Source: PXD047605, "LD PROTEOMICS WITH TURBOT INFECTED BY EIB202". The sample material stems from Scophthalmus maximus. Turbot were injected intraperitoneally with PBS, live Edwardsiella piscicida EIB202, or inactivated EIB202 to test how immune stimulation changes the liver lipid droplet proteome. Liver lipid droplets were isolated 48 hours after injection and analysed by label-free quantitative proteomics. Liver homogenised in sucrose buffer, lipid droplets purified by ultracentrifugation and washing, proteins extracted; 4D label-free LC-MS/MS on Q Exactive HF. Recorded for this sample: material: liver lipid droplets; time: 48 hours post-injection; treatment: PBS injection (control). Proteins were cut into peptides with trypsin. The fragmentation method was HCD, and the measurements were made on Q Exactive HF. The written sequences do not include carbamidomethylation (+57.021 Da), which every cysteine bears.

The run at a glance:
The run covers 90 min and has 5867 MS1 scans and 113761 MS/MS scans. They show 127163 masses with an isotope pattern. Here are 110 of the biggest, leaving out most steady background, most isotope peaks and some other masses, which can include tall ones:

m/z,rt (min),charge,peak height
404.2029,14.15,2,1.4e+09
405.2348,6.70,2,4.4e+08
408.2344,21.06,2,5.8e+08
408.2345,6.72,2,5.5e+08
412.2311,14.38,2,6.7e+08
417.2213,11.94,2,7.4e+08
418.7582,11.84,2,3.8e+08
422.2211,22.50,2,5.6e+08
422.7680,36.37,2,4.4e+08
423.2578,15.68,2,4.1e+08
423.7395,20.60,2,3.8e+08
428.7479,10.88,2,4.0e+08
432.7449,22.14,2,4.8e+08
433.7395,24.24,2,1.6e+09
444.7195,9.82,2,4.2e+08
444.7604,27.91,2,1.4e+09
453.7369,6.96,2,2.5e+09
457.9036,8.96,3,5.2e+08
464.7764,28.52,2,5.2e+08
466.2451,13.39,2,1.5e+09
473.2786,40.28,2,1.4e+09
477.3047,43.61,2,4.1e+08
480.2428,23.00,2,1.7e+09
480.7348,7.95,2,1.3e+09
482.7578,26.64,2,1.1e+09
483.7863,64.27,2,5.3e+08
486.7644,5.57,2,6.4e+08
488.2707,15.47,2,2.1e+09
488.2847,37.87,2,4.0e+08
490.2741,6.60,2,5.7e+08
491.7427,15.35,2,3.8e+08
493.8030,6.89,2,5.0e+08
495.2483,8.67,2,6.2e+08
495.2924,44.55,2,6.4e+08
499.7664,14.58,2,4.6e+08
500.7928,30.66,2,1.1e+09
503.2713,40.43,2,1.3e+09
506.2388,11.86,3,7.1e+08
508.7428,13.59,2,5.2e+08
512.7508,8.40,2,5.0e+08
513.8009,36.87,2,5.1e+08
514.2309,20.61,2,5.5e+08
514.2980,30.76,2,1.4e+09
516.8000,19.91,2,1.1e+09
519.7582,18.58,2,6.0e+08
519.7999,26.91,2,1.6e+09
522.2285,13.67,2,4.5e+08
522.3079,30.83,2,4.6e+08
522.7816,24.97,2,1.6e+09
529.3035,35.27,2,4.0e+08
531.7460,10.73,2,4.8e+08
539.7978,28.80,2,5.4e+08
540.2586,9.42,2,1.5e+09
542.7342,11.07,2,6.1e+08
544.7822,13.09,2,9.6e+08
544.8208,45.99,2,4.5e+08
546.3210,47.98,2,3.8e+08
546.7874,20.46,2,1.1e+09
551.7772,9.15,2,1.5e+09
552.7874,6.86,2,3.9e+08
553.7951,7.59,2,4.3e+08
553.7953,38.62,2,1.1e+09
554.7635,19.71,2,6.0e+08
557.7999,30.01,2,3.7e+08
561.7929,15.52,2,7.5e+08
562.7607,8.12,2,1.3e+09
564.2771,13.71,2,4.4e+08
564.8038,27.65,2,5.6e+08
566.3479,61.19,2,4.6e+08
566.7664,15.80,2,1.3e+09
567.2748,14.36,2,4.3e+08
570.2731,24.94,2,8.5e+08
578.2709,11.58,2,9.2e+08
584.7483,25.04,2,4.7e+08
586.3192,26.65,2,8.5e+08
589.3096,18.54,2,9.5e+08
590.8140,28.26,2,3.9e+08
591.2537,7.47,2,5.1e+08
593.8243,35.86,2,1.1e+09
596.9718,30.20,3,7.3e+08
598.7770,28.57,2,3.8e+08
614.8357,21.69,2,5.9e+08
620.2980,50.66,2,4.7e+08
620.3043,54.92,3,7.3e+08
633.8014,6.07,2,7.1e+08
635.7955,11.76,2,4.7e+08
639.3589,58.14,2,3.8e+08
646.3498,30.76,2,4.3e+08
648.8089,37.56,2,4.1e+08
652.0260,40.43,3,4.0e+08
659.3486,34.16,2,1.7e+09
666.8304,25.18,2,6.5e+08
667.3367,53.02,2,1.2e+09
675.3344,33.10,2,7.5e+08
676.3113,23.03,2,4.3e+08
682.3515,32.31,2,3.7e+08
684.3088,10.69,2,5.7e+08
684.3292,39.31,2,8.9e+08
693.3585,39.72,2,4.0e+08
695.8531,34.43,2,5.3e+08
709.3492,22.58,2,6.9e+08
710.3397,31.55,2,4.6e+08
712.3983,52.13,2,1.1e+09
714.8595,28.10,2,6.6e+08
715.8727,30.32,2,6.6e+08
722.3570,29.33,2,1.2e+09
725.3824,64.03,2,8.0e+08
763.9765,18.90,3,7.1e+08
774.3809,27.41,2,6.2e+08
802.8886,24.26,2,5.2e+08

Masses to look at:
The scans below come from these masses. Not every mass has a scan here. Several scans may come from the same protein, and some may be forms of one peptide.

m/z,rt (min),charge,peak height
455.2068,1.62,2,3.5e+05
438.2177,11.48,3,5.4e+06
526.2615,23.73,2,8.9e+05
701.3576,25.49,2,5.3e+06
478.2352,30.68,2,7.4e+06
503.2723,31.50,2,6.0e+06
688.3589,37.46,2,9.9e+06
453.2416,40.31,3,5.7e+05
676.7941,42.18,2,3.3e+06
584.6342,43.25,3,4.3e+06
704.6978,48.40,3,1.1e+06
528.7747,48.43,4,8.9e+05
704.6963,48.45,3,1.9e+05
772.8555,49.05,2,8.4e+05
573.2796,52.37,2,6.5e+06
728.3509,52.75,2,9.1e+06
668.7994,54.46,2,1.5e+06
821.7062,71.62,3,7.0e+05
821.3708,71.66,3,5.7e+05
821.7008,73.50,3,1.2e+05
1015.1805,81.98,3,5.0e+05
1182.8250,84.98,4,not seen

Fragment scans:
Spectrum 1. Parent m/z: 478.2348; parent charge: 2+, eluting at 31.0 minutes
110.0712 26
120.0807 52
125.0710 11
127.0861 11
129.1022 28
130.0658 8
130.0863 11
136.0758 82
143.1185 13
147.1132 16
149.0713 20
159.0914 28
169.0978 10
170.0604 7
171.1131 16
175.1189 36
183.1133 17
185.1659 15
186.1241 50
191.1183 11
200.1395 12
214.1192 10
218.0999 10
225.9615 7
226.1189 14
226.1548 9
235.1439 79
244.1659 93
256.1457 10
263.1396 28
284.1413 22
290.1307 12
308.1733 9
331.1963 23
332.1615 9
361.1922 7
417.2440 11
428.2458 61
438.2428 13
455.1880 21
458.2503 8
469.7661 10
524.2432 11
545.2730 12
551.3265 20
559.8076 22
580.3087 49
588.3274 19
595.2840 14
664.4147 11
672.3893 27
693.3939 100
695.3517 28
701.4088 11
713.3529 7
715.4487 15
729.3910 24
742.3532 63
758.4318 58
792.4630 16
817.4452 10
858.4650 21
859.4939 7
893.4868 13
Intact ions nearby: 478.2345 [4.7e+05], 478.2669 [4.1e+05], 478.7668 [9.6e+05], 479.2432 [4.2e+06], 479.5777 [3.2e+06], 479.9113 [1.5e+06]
Assignments: 175.1189 [y1], 524.2432 [y4], 595.2840 [y5], 742.3532 [y6], 214.1192 [b2], 361.1922 [b3], 186.1241 [a2], 120.0807 [immonium F]
Peptide call: NVFASFDR (prob. 0.60)
Source protein: EF-hand domain-containing protein (sri, A0A8D3BKG7), if the peptide is right

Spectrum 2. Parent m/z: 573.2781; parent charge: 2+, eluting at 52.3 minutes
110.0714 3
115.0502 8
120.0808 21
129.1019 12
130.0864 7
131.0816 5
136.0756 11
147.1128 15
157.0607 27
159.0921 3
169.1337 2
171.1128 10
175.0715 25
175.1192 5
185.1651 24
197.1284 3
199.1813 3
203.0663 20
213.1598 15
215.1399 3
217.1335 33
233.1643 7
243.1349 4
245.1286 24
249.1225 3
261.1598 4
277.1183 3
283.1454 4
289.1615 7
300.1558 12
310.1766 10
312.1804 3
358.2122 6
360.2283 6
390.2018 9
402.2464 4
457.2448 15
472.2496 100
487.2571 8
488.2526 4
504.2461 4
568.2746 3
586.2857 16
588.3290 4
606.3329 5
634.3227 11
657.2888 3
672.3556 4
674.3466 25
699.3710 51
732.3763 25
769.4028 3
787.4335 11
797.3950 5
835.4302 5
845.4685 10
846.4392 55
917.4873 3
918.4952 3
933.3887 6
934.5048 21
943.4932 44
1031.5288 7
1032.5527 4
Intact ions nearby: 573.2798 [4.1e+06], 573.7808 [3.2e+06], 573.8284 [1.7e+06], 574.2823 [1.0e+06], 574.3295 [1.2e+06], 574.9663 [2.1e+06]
Assignments: 147.1128 [y1], 310.1766 [y2], 457.2448 [y3], 586.2857 [y4], 699.3710 [y5], 846.4392 [y6], 943.4932 [y7], 472.2496 [y7++], 203.0663 [b2], 129.1019 [y1-H2O], 130.0864 [y1-NH3], 568.2746 [y4-H2O], 175.0715 [a2], 215.1399 [internal LE-CO], 217.1335 [internal PF-CO], 233.1643 [internal FL-CO], 243.1349 [internal LE], 245.1286 [internal PF], 249.1225 [internal EF-CO], 261.1598 [internal FL], 277.1183 [internal EF], 358.2122 [internal PFL], 390.2018 [internal FLE], 487.2571 [internal PFLE], 634.3227 [internal PFLEF], 120.0808 [immonium F], 136.0756 [immonium Y]
Peptide call: SDPFLEFYK (prob. 0.99)
Source protein: Copine-3 (SMAX5B_002054, A0A2U9CW47)
Likely co-fragmented peptide: LGELGSWLGGR (2+, m/z 572.81): 171.1128 [b2], 175.1192 [y1], 289.1615 [y3], 300.1558 [b3], 402.2464 [y4], 588.3290 [y5], 732.3763 [y7], 845.4685 [y8], 1031.5288 [y10]

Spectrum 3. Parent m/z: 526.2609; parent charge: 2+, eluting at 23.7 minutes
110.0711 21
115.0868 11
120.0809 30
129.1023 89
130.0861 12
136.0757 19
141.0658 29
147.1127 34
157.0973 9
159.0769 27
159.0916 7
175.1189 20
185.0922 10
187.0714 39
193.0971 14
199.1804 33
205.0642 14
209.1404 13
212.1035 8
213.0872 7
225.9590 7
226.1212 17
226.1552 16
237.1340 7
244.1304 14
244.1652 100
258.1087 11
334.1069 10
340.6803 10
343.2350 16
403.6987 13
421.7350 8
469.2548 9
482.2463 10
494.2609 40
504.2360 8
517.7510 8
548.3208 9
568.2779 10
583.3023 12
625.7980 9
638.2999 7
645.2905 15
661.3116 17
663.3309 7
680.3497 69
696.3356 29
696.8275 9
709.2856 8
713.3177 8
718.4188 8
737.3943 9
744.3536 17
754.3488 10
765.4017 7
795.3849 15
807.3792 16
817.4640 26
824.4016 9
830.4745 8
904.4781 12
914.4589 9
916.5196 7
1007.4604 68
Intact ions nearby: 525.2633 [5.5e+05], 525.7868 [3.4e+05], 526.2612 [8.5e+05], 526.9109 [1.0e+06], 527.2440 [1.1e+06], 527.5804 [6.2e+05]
Assignments: 147.1127 [y1], 244.1652 [y2], 343.2350 [y3], 718.4188 [y6], 904.4781 [y8], 205.0642 [b2], 334.1069 [b3], 709.2856 [b6], 129.1023 [y1-H2O], 130.0861 [y1-NH3], 226.1552 [y2-H2O], 141.0658 [b2-CH4SO], 645.2905 [b6-CH4SO], 744.3536 [b7-CH4SO], 494.2609 [precursor-CH4SO++], 517.7510 [precursor-NH3++], 120.0809 [immonium F]
Peptide call: M(ox)GEEFVVPK (prob. 0.99)
Source protein: Putative AT-hook DNA-binding motif-containing protein 1-like (SMAX5B_015917, A0A2U9CYM9)

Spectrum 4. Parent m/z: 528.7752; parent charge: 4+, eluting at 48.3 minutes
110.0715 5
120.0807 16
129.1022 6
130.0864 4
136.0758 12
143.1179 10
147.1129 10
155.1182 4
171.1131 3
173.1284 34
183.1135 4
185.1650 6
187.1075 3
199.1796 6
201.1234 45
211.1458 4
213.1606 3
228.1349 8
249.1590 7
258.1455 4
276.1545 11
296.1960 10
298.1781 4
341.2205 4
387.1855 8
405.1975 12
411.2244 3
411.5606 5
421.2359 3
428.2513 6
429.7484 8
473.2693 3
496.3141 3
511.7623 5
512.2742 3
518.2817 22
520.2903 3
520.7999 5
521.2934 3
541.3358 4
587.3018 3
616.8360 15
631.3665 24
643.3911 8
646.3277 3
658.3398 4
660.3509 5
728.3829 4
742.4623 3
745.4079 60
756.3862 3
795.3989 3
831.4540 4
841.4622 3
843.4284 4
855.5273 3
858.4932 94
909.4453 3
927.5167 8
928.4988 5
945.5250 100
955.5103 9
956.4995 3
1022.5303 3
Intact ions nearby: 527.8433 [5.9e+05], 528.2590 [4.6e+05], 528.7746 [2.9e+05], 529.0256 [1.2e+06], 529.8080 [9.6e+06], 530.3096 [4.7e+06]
Assignments: 587.3018 [y5], 658.3398 [y6], 795.3989 [y7], 909.4453 [y8], 1022.5303 [y9], 511.7623 [y9++], 616.8360 [y11++], 411.5606 [y11+++], 660.3509 [y12++], 646.3277 [b6], 249.1590 [a2], 110.0715 [immonium H], 120.0807 [immonium F], 136.0758 [immonium Y]
Peptide call: LYGPTNFSPIINHAAHFGR (prob. 0.90)
Source protein: Copine-3 (SMAX5B_002054, A0A2U9CW47)

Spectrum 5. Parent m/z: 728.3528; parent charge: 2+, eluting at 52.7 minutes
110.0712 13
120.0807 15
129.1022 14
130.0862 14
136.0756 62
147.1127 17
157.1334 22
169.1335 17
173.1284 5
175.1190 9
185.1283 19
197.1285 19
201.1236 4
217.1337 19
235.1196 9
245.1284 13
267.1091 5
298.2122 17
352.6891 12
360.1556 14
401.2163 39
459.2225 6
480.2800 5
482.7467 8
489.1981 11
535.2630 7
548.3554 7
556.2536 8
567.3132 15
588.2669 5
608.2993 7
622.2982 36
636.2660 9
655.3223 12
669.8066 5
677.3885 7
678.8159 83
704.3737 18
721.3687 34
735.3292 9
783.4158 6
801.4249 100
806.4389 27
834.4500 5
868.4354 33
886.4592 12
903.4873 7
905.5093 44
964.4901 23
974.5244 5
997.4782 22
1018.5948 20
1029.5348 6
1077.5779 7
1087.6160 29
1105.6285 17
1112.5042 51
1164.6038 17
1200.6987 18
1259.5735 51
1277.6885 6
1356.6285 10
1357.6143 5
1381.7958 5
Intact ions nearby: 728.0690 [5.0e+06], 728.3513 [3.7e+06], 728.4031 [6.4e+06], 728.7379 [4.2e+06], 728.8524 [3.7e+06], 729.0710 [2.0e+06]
Assignments: 175.1190 [y1], 535.2630 [y4], 622.2982 [y5], 721.3687 [y6], 868.4354 [y7], 997.4782 [y8], 1112.5042 [y9], 1259.5735 [y10], 1356.6285 [y11], 678.8159 [y11++], 197.1285 [b2], 459.2225 [b4], 588.2669 [b5], 735.3292 [b6], 669.8066 [y11-H2O++], 169.1335 [a2], 360.1556 [internal PFD], 489.1981 [internal PFDE], 636.2660 [internal PFDEF], 120.0807 [immonium F]
Peptide call: VPFDEFVSCSIR (prob. 0.99)
Source protein: EF-hand domain-containing protein (sri, A0A8D3BKG7)

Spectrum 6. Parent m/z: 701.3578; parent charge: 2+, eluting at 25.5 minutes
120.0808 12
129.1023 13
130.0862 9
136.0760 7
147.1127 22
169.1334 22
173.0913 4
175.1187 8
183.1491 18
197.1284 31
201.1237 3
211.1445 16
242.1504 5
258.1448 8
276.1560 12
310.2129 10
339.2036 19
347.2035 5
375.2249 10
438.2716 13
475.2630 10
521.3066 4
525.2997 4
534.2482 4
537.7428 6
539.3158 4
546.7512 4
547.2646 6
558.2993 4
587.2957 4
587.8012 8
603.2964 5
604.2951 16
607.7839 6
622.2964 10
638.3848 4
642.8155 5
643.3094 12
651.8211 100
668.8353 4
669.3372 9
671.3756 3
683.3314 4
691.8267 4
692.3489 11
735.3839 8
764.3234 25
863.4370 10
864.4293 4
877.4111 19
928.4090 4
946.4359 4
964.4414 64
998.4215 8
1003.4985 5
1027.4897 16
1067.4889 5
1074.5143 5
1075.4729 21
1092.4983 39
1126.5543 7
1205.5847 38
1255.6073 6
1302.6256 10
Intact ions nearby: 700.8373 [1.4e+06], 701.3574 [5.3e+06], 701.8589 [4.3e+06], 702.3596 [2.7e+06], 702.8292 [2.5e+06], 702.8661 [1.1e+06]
Assignments: 147.1127 [y1], 276.1560 [y2], 375.2249 [y3], 604.2951 [y6], 764.3234 [y7], 877.4111 [y8], 964.4414 [y9], 1092.4983 [y10], 546.7512 [y10++], 1205.5847 [y11], 603.2964 [y11++], 1302.6256 [y12], 651.8211 [y12++], 197.1284 [b2], 310.2129 [b3], 438.2716 [b4], 525.2997 [b5], 638.3848 [b6], 1027.4897 [b10], 1126.5543 [b11], 1255.6073 [b12], 129.1023 [y1-H2O], 130.0862 [y1-NH3], 258.1448 [y2-H2O], 946.4359 [y9-H2O], 1075.4729 [y10-NH3], 537.7428 [y10-H2O++], 642.8155 [y12-H2O++], 643.3094 [y12-NH3++], 169.1334 [a2], 692.3489 [precursor-H2O++], 183.1491 [internal PL-CO], 201.1237 [internal SL], 211.1445 [internal PL], 242.1504 [internal LQ], 339.2036 [internal PLQ], 539.3158 [internal PLQSL]
Peptide call: VPLQSLCGGDVEK (prob. 0.99)
Source protein: Copine-3 (SMAX5B_002054, A0A2U9CW47)

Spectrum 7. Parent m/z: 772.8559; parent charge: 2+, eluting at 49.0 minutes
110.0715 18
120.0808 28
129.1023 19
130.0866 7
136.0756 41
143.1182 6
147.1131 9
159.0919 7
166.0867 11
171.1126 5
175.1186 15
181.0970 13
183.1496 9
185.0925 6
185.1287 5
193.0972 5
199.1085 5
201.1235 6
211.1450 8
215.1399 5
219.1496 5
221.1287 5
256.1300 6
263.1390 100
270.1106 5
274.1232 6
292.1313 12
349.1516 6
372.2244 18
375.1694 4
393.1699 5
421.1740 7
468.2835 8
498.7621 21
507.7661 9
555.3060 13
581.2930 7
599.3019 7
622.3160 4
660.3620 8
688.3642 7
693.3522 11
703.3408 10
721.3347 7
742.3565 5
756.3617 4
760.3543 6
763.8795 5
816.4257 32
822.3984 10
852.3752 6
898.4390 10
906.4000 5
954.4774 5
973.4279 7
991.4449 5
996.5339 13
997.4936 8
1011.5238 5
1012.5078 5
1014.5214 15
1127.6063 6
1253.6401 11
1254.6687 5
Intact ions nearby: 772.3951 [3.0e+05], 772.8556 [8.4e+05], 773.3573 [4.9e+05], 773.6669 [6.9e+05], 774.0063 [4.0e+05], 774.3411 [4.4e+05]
Assignments: 166.0867 [y1], 263.1390 [y2], 898.4390 [y8], 274.1232 [b2], 375.1694 [b3], 760.3543 [b7], 991.4449 [b10], 742.3565 [b7-H2O], 973.4279 [b10-H2O], 120.0808 [immonium F], 136.0756 [immonium Y]
Peptide call: CLTQSGISGSYQPF (prob. 0.99)
Source protein: EF-hand domain-containing protein (sri, A0A8D3BKG7)

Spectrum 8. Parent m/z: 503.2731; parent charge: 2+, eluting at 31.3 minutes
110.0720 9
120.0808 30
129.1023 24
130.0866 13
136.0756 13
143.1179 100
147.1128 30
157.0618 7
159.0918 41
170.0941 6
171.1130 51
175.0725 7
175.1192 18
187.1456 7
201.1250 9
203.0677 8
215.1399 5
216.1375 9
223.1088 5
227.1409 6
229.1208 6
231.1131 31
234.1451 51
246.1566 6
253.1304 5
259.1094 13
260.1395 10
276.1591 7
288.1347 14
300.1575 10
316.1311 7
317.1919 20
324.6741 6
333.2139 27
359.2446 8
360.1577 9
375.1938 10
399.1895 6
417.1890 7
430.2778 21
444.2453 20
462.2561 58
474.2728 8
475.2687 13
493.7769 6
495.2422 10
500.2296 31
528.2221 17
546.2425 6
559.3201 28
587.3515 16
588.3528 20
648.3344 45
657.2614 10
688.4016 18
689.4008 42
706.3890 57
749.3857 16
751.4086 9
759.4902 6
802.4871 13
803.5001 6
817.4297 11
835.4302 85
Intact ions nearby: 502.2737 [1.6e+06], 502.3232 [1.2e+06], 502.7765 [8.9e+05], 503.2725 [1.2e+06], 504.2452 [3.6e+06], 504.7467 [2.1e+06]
Assignments: 175.1192 [y1], 246.1566 [y2], 317.1919 [y3], 430.2778 [y4], 559.3201 [y5], 706.3890 [y6], 835.4302 [y7], 171.1130 [b2], 300.1575 [b3], 143.1179 [a2], 120.0808 [immonium F]
Peptide call: AVEFEIAAR (prob. 0.99)
Source protein: Copine-3 (SMAX5B_002054, A0A2U9CW47)

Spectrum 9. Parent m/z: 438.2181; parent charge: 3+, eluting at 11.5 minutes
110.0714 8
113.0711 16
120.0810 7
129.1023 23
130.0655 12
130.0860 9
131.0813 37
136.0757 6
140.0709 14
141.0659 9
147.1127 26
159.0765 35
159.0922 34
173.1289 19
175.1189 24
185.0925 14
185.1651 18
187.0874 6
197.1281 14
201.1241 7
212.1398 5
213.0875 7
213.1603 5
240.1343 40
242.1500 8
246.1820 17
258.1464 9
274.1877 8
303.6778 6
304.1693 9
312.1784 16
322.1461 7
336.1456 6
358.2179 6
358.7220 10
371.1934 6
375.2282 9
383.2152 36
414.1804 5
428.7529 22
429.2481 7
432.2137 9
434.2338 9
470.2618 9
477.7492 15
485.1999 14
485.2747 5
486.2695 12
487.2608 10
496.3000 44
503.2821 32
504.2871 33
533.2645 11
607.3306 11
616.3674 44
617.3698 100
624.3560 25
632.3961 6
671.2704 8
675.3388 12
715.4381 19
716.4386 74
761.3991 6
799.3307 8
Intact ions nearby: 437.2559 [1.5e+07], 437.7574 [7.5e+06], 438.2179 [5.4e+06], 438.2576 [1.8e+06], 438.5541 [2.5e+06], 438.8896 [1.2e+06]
Assignments: 175.1189 [y1], 312.1784 [y2], 383.2152 [y3], 496.3000 [y4], 624.3560 [y5], 434.2338 [y7++], 477.7492 [y8++], 607.3306 [y5-NH3], 304.1693 [y5-NH3++], 533.2645 [y9-H2O++], 213.0875 [b2-NH3], 485.1999 [b5-H2O], 799.3307 [b7-H2O], 432.2137 [precursor-H2O+++], 110.0714 [immonium H], 159.0922 [immonium W]
Peptide call: QTESGWQLAHR (prob. 0.99)
Source protein: Copine-3 (SMAX5B_002054, A0A2U9CW47)

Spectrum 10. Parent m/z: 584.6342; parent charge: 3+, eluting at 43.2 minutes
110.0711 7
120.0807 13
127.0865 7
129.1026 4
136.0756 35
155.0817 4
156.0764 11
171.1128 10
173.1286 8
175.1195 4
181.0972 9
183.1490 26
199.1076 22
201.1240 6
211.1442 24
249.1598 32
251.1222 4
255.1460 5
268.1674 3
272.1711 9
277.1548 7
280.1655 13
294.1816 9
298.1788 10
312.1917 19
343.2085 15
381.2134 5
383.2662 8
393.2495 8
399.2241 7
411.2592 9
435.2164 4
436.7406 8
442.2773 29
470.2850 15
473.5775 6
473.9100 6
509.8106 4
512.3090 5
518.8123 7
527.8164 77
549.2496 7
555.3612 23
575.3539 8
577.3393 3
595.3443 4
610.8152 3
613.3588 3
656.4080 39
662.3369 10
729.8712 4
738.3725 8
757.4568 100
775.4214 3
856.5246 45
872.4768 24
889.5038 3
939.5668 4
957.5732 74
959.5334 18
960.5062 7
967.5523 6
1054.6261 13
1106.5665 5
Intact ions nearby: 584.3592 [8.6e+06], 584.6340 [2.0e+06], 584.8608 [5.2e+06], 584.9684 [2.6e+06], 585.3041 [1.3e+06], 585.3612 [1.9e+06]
Relative to scan 4, the neutral mass is about 360.19 Da lighter. Shifted by that mass, divided by the ion's charge: scan 4's y7 to 435.2164 (y4 here), y8 to 549.2496 (y5 here), y9 to 662.3369 (y6 here), y11++ to 436.7406 (y8++ here).
Assignments: 156.0764 [y1], 435.2164 [y4], 549.2496 [y5], 662.3369 [y6], 775.4214 [y7], 872.4768 [y8], 436.7406 [y8++], 1106.5665 [y10], 610.8152 [y11++], 473.5775 [y13+++], 738.3725 [y14++], 277.1548 [b2], 249.1598 [a2], 110.0711 [immonium H], 120.0807 [immonium F], 136.0756 [immonium Y], 473.9100 [y13+++ M+1]
Peptide call: LYGPTNFSPIINHAAH (prob. 0.98)
Source protein: Copine-3 (SMAX5B_002054, A0A2U9CW47)

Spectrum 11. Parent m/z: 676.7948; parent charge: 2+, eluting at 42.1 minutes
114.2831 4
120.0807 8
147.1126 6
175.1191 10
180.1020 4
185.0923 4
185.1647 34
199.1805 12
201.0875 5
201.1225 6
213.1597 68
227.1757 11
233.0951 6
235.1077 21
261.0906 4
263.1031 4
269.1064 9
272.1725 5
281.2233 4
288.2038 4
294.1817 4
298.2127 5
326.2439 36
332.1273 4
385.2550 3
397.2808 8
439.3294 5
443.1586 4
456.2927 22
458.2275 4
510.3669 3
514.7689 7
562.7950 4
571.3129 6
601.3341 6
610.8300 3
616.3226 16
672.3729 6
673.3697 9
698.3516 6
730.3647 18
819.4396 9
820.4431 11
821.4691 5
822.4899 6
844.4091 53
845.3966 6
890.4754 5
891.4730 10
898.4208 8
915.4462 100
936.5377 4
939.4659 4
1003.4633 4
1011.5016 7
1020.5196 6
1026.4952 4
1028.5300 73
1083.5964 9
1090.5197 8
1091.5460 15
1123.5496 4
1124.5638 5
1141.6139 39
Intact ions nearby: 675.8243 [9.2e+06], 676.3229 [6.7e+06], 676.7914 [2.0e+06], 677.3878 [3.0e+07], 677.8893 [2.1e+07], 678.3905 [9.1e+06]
Assignments: 147.1126 [y1], 294.1817 [y2], 698.3516 [y6], 845.3966 [y7], 1003.4633 [y9], 263.1031 [b2], 1026.4952 [y10-CH4SO], 332.1273 [b3-H2O], 235.1077 [a2], 120.0807 [immonium F]
Peptide call: DFSGTM(ox)GFAEFK (prob. 0.90)
Source protein: EF-hand domain-containing protein (sri, A0A8D3BKG7)
Likely co-fragmented peptide: LVILANNCPALR (2+, m/z 677.39): 175.1191 [y1], 213.1597 [b2], 288.2038 [y2], 326.2439 [b3], 439.3294 [b4], 456.2927 [y4], 510.3669 [b5], 616.3226 [y5], 730.3647 [y6], 844.4091 [y7], 915.4462 [y8], 1028.5300 [y9], 1141.6139 [y10]

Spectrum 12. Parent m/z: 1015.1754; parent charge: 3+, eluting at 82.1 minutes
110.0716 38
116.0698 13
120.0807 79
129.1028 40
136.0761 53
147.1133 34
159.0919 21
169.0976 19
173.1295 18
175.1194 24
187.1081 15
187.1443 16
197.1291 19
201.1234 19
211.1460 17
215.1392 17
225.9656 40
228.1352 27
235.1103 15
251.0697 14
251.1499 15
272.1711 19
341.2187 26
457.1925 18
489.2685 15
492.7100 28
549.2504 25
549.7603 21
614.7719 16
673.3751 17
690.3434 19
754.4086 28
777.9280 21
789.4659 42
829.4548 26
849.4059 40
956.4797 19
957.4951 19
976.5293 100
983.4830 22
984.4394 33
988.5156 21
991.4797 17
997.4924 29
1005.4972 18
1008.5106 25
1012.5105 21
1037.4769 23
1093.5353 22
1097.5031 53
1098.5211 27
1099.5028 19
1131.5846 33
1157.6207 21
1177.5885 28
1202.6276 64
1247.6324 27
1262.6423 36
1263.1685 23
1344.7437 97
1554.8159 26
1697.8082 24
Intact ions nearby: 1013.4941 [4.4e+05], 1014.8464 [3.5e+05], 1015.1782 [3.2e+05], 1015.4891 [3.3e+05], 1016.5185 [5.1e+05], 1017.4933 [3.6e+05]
Assignments: no ion series assigned
Peptide call: none found

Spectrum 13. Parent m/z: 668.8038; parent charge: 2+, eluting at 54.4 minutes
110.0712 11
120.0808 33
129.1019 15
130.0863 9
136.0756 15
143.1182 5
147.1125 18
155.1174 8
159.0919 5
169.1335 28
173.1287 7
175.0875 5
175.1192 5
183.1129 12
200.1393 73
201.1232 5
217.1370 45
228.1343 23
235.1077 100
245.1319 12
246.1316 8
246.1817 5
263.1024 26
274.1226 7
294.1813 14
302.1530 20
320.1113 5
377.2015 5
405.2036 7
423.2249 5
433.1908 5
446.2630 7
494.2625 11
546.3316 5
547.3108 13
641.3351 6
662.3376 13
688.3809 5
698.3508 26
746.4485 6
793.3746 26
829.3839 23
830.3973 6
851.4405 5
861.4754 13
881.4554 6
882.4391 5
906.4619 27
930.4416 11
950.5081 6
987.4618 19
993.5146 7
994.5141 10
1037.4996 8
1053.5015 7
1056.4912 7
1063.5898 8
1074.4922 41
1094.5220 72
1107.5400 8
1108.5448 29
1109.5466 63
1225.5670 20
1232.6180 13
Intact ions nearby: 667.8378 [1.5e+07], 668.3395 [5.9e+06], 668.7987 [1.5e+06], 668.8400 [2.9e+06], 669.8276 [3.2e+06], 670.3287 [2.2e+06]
Against scan 11, this peptide measures about 15.98 Da lighter. Shared peaks include scan 11's b2, y1, y2 and y6. Moved by the same mass: scan 11's y9 to 987.4618.
Assignments: 147.1125 [y1], 294.1813 [y2], 423.2249 [y3], 494.2625 [y4], 641.3351 [y5], 698.3508 [y6], 829.3839 [y7], 930.4416 [y8], 987.4618 [y9], 1074.4922 [y10], 263.1024 [b2], 129.1019 [y1-H2O], 130.0863 [y1-NH3], 1056.4912 [y10-H2O], 235.1077 [a2], 120.0808 [immonium F]
Peptide call: DFSGTMGFAEFK (prob. 0.90)
Source protein: EF-hand domain-containing protein (sri, A0A8D3BKG7)

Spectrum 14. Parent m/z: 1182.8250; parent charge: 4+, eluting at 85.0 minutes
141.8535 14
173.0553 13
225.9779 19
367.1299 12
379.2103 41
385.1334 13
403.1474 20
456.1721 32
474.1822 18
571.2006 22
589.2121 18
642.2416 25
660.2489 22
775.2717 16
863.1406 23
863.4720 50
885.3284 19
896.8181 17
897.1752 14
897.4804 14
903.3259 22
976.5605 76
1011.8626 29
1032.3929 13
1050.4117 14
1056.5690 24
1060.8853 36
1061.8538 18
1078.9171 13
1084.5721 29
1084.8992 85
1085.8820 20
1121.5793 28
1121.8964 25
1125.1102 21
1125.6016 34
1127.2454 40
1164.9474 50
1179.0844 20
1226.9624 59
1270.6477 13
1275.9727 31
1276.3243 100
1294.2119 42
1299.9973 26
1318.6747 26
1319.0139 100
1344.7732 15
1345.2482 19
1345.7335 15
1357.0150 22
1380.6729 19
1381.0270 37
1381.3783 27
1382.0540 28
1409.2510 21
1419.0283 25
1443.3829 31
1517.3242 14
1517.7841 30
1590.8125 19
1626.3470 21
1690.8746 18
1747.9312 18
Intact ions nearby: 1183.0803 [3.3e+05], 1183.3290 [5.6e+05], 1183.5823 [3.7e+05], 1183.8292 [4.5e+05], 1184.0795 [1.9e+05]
Assignments: no ion series assigned
Peptide call: no reliable match

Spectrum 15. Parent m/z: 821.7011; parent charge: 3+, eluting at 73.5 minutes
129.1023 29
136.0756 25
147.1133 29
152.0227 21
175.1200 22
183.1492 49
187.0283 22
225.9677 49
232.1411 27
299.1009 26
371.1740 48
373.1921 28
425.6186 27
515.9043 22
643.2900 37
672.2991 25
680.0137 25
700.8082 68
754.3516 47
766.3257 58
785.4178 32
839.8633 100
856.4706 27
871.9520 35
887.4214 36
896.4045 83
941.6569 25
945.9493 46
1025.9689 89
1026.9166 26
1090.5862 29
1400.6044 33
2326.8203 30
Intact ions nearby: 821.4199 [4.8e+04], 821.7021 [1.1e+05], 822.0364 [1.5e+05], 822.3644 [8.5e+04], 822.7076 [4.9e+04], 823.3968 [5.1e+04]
Assignments: 175.1200 [y1], 232.1411 [y2], 643.2900 [y11++], 1400.6044 [y12], 700.8082 [y12++], 766.3257 [y13++], 839.8633 [y14++], 896.4045 [y15++], 945.9493 [y16++], 754.3516 [y19+++], 672.2991 [b6], 371.1740 [internal PLC], 373.1921 [internal LCV]
Peptide call: SDPLCVLFMN(deam)SSGPHWCEIGR (prob. 0.90)
Source protein: Copine-3 (SMAX5B_002054, A0A2U9CW47)

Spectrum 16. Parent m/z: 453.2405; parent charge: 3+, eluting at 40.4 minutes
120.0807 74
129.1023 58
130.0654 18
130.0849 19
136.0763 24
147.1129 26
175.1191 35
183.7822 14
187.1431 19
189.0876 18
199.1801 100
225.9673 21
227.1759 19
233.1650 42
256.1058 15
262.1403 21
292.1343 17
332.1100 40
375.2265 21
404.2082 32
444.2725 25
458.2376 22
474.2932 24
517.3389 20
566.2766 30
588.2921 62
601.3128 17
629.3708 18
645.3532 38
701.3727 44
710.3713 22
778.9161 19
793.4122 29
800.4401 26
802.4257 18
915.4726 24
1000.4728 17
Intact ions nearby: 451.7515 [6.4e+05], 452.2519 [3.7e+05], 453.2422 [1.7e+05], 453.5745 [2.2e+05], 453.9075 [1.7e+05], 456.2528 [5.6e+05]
Assignments: 175.1191 [y1], 588.2921 [y4], 701.3727 [y5], 800.4401 [y6], 915.4726 [y7], 458.2376 [y7++], 566.2766 [y9++], 227.1759 [b2], 199.1801 [a2], 332.1100 [internal SED], 120.0807 [immonium F]
Peptide call: LLSEDVLFEHR (prob. 0.95)
Source protein: Serine/threonine-protein kinase/endoribonuclease IRE1 (F2P81_014953, A0A6A4SER6)

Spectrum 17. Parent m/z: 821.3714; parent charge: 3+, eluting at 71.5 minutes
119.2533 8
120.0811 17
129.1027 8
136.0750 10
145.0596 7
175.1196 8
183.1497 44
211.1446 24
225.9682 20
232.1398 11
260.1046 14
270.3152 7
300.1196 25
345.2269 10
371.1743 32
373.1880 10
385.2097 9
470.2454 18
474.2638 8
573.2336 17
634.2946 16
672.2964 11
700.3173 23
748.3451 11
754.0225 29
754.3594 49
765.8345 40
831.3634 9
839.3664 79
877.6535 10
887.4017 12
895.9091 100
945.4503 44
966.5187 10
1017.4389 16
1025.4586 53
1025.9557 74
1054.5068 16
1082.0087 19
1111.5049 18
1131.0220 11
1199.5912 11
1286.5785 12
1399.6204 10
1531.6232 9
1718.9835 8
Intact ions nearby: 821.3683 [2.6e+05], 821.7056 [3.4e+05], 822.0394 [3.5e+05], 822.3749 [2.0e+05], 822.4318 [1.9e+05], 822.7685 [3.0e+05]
Against scan 15, the neutral mass is about 0.99 Da lighter. Recurring here: that scan's b6, y1 and y2. Shifted by that mass, divided by the ion's charge: that scan's y12 to 1399.6204, y12++ to 700.3173, y13++ to 765.8345, y14++ to 839.3664, y15++ to 895.9091.
Assignments: 175.1196 [y1], 232.1398 [y2], 345.2269 [y3], 474.2638 [y4], 634.2946 [y5], 1054.5068 [y8], 1111.5049 [y9], 1399.6204 [y12], 700.3173 [y12++], 765.8345 [y13++], 839.3664 [y14++], 895.9091 [y15++], 945.4503 [y16++], 1025.4586 [y17++], 1082.0087 [y18++], 754.0225 [y19+++], 300.1196 [b3], 573.2336 [b5], 672.2964 [b6], 887.4017 [y15-NH3++], 145.0596 [internal SG], 183.1497 [internal PL-CO], 211.1446 [internal PL], 260.1046 [internal CV], 371.1743 [internal PLC], 373.1880 [internal LCV], 470.2454 [internal PLCV], 120.0811 [immonium F], 754.3594 [y19+++ M+1], 1025.9557 [y17++ M+1]
Peptide call: SDPLCVLFMNSSGPHWCEIGR (prob. 0.99)
Source protein: Copine-3 (SMAX5B_002054, A0A2U9CW47)

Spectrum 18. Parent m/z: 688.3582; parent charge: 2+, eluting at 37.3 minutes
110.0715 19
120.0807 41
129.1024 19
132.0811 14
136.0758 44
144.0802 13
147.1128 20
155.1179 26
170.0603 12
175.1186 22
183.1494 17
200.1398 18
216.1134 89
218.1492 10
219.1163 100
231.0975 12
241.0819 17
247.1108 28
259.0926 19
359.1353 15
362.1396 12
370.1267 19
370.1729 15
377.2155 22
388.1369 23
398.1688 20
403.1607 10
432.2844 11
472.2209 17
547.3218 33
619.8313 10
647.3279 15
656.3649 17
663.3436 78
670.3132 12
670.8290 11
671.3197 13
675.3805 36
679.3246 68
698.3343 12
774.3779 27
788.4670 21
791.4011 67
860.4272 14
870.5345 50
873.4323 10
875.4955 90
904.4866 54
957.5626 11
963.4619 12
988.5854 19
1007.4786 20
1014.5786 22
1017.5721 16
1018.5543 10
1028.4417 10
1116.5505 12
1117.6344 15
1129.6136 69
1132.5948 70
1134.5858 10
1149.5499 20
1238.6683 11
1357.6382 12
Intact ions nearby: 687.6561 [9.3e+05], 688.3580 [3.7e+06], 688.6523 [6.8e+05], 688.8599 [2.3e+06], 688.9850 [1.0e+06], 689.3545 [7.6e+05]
Assignments: 175.1186 [y1], 377.2155 [y3], 547.3218 [y5], 675.3805 [y6], 788.4670 [y7], 875.4955 [y8], 988.5854 [y9], 1117.6344 [y10], 259.0926 [b2], 388.1369 [b3], 241.0819 [b2-H2O], 370.1267 [b3-H2O], 231.0975 [a2]
Peptide call: EEEISLQGITTR (prob. 0.99)
Source protein: Putative AT-hook DNA-binding motif-containing protein 1-like (SMAX5B_015917, A0A2U9CYM9)

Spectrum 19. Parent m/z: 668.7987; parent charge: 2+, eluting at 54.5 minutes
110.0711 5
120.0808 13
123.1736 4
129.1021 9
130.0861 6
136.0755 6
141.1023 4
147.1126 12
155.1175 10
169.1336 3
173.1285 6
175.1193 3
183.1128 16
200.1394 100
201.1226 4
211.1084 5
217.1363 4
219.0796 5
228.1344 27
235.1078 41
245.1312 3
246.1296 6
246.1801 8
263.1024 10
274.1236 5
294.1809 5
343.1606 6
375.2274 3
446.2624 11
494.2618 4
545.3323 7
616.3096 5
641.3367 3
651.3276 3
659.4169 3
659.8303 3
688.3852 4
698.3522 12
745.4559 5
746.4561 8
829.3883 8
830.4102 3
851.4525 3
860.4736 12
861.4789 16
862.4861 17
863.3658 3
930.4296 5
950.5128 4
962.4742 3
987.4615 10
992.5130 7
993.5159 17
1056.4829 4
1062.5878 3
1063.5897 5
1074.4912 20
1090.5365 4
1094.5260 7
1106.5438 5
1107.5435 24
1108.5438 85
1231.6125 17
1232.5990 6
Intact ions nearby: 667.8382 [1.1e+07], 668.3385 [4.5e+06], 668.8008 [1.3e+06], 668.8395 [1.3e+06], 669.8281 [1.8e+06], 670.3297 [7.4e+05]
Same precursor as scan 13 and at about the same time. Recurring here: that scan's y2, y4, y5, y6, y7, y8, y9 and y10.
Assignments: 147.1126 [y1], 294.1809 [y2], 494.2618 [y4], 641.3367 [y5], 698.3522 [y6], 829.3883 [y7], 930.4296 [y8], 987.4615 [y9], 1074.4912 [y10], 263.1024 [b2], 129.1021 [y1-H2O], 130.0861 [y1-NH3], 1056.4829 [y10-H2O], 235.1078 [a2], 120.0808 [immonium F]
Peptide call: DFSGTMGFAEFK (prob. 0.99)
Source protein: EF-hand domain-containing protein (sri, A0A8D3BKG7)
Likely co-fragmented peptide: NLDMDSIVAEVK (2+, m/z 667.34): 228.1344 [b2], 246.1801 [y2], 343.1606 [b3], 446.2624 [y4], 545.3323 [y5], 860.4736 [y8], 1106.5438 [y10]

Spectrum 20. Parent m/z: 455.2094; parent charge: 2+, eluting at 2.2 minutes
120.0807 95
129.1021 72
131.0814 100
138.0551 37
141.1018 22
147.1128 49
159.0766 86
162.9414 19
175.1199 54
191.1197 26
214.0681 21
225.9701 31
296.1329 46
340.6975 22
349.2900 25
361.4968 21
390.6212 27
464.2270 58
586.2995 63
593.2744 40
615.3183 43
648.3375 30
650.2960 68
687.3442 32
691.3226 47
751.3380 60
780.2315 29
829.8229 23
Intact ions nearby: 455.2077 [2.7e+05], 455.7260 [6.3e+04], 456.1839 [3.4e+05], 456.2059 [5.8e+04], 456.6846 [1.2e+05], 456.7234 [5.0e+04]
Assignments: 175.1199 [y1], 464.2270 [y4], 593.2744 [y5], 650.2960 [y6], 751.3380 [y7], 159.0766 [b2], 586.2995 [y6-CH4SO], 687.3442 [y7-CH4SO], 131.0814 [a2]
Peptide call: SATGEAAM(ox)R (prob. 0.95)
Source protein: Copine-3 (SMAX5B_002054, A0A2U9CW47)

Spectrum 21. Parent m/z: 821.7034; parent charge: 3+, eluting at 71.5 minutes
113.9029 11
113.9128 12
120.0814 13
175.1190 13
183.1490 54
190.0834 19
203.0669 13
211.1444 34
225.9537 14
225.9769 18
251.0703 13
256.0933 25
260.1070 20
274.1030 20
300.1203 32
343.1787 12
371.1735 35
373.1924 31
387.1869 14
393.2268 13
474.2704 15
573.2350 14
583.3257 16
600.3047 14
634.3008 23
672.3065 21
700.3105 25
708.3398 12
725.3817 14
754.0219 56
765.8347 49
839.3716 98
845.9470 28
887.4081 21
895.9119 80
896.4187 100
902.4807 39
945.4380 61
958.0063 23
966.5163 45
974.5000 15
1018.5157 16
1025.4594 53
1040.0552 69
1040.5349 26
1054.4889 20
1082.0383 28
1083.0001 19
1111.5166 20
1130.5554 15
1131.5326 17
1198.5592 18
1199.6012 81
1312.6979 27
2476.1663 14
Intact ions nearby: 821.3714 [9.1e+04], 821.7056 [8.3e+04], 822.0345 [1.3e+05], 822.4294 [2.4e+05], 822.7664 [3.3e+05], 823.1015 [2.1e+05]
Assignments: 175.1190 [y1], 474.2704 [y4], 634.3008 [y5], 1054.4889 [y8], 1111.5166 [y9], 1198.5592 [y10], 700.3105 [y12++], 765.8347 [y13++], 839.3716 [y14++], 895.9119 [y15++], 945.4380 [y16++], 1025.4594 [y17++], 754.0219 [y19+++], 203.0669 [b2], 300.1203 [b3], 573.2350 [b5], 672.3065 [b6], 887.4081 [y15-NH3++], 371.1735 [internal PLC], 373.1924 [internal LCV], 583.3257 [internal PLCVL], 120.0814 [immonium F], 896.4187 [y15++ M+1]
Peptide call: SDPLCVLFMNSSGPHWCEIGR with an M+1 precursor (prob. 0.99)
Source protein: Copine-3 (SMAX5B_002054, A0A2U9CW47)

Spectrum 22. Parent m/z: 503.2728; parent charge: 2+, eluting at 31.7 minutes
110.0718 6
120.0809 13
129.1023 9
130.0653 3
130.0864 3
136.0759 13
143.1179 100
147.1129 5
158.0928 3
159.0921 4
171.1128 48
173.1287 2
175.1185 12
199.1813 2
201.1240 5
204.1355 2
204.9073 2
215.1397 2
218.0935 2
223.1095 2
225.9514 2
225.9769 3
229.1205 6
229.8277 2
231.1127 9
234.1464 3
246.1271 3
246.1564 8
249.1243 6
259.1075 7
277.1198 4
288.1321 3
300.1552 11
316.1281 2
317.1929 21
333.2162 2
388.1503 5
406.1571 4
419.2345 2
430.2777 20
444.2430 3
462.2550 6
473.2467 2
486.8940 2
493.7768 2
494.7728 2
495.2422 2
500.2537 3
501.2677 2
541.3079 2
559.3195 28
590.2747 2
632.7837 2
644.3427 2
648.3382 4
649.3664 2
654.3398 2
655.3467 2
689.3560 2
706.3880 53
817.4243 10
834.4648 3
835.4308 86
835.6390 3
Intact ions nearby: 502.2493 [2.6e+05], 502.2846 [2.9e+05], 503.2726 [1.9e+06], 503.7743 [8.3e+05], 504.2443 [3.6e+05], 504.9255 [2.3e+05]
The same precursor as scan 8 and at about the same time. Recurring here: scan 8's b3, y1, y2, y3, y4, y5, y6 and y7.
Assignments: 175.1185 [y1], 246.1564 [y2], 317.1929 [y3], 430.2777 [y4], 559.3195 [y5], 706.3880 [y6], 835.4308 [y7], 171.1128 [b2], 300.1552 [b3], 689.3560 [b6], 158.0928 [y1-NH3], 541.3079 [y5-H2O], 817.4243 [y7-H2O], 143.1179 [a2], 201.1240 [internal VE-CO], 229.1205 [internal VE], 249.1243 [internal EF-CO], 259.1075 [internal EF-H2O], 277.1198 [internal EF], 120.0809 [immonium F]
Peptide call: AVEFEIAAR (prob. 0.99)
Source protein: Copine-3 (SMAX5B_002054, A0A2U9CW47)

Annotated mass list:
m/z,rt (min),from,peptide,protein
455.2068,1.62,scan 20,SATGEAAM(ox)R,Copine-3 (A0A2U9CW47)
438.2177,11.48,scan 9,QTESGWQLAHR,Copine-3 (A0A2U9CW47)
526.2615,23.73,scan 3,M(ox)GEEFVVPK,Putative AT-hook DNA-binding motif-containing protein 1-like (A0A2U9CYM9)
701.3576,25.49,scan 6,VPLQSLCGGDVEK,Copine-3 (A0A2U9CW47)
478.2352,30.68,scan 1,NVFASFDR (uncertain),"sri, if the peptide is right"
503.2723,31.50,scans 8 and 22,AVEFEIAAR,Copine-3 (A0A2U9CW47)
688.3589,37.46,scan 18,EEEISLQGITTR,Putative AT-hook DNA-binding motif-containing protein 1-like (A0A2U9CYM9)
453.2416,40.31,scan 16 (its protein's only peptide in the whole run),LLSEDVLFEHR,Serine/threonine-protein kinase/endoribonuclease IRE1 (A0A6A4SER6) (rests on one peptide)
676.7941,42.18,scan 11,DFSGTM(ox)GFAEFK,sri
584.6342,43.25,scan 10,LYGPTNFSPIINHAAH,Copine-3 (A0A2U9CW47)
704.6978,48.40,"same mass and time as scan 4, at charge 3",LYGPTNFSPIINHAAHFGR,Copine-3 (A0A2U9CW47)
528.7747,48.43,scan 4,LYGPTNFSPIINHAAHFGR,Copine-3 (A0A2U9CW47)
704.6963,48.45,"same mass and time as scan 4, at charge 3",LYGPTNFSPIINHAAHFGR,Copine-3 (A0A2U9CW47)
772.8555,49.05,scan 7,CLTQSGISGSYQPF,sri
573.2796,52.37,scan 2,SDPFLEFYK,Copine-3 (A0A2U9CW47)
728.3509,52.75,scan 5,VPFDEFVSCSIR,sri
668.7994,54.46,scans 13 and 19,DFSGTMGFAEFK,sri
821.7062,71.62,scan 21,SDPLCVLFMNSSGPHWCEIGR with an M+1 precursor,Copine-3 (A0A2U9CW47)
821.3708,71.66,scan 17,SDPLCVLFMNSSGPHWCEIGR,Copine-3 (A0A2U9CW47)
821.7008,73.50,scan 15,SDPLCVLFMN(deam)SSGPHWCEIGR,Copine-3 (A0A2U9CW47)
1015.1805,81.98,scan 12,not assigned,-
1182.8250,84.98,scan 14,not assigned,-

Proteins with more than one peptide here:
- Scans 2, 4, 6, 8, 9, 10, 15, 17, 20, 21 and 22: 8 peptides of Copine-3 (SMAX5B_002054, A0A2U9CW47). These scans cover residues 78-98, 191-199, 210-229, 246-258, 441-459 and 526-534 of its 583 residues.
- Scans 3 and 18: 2 peptides of Putative AT-hook DNA-binding motif-containing protein 1-like (SMAX5B_015917, A0A2U9CYM9). These scans cover residues 1977-1988 and 2099-2107 of its 2380 residues.
- Scans 5, 7, 11, 13 and 19: 3 peptides of EF-hand domain-containing protein (sri, A0A8D3BKG7). These scans cover residues 41-54, 69-80 and 138-149 of its 204 residues. Scan 1 may belong here too.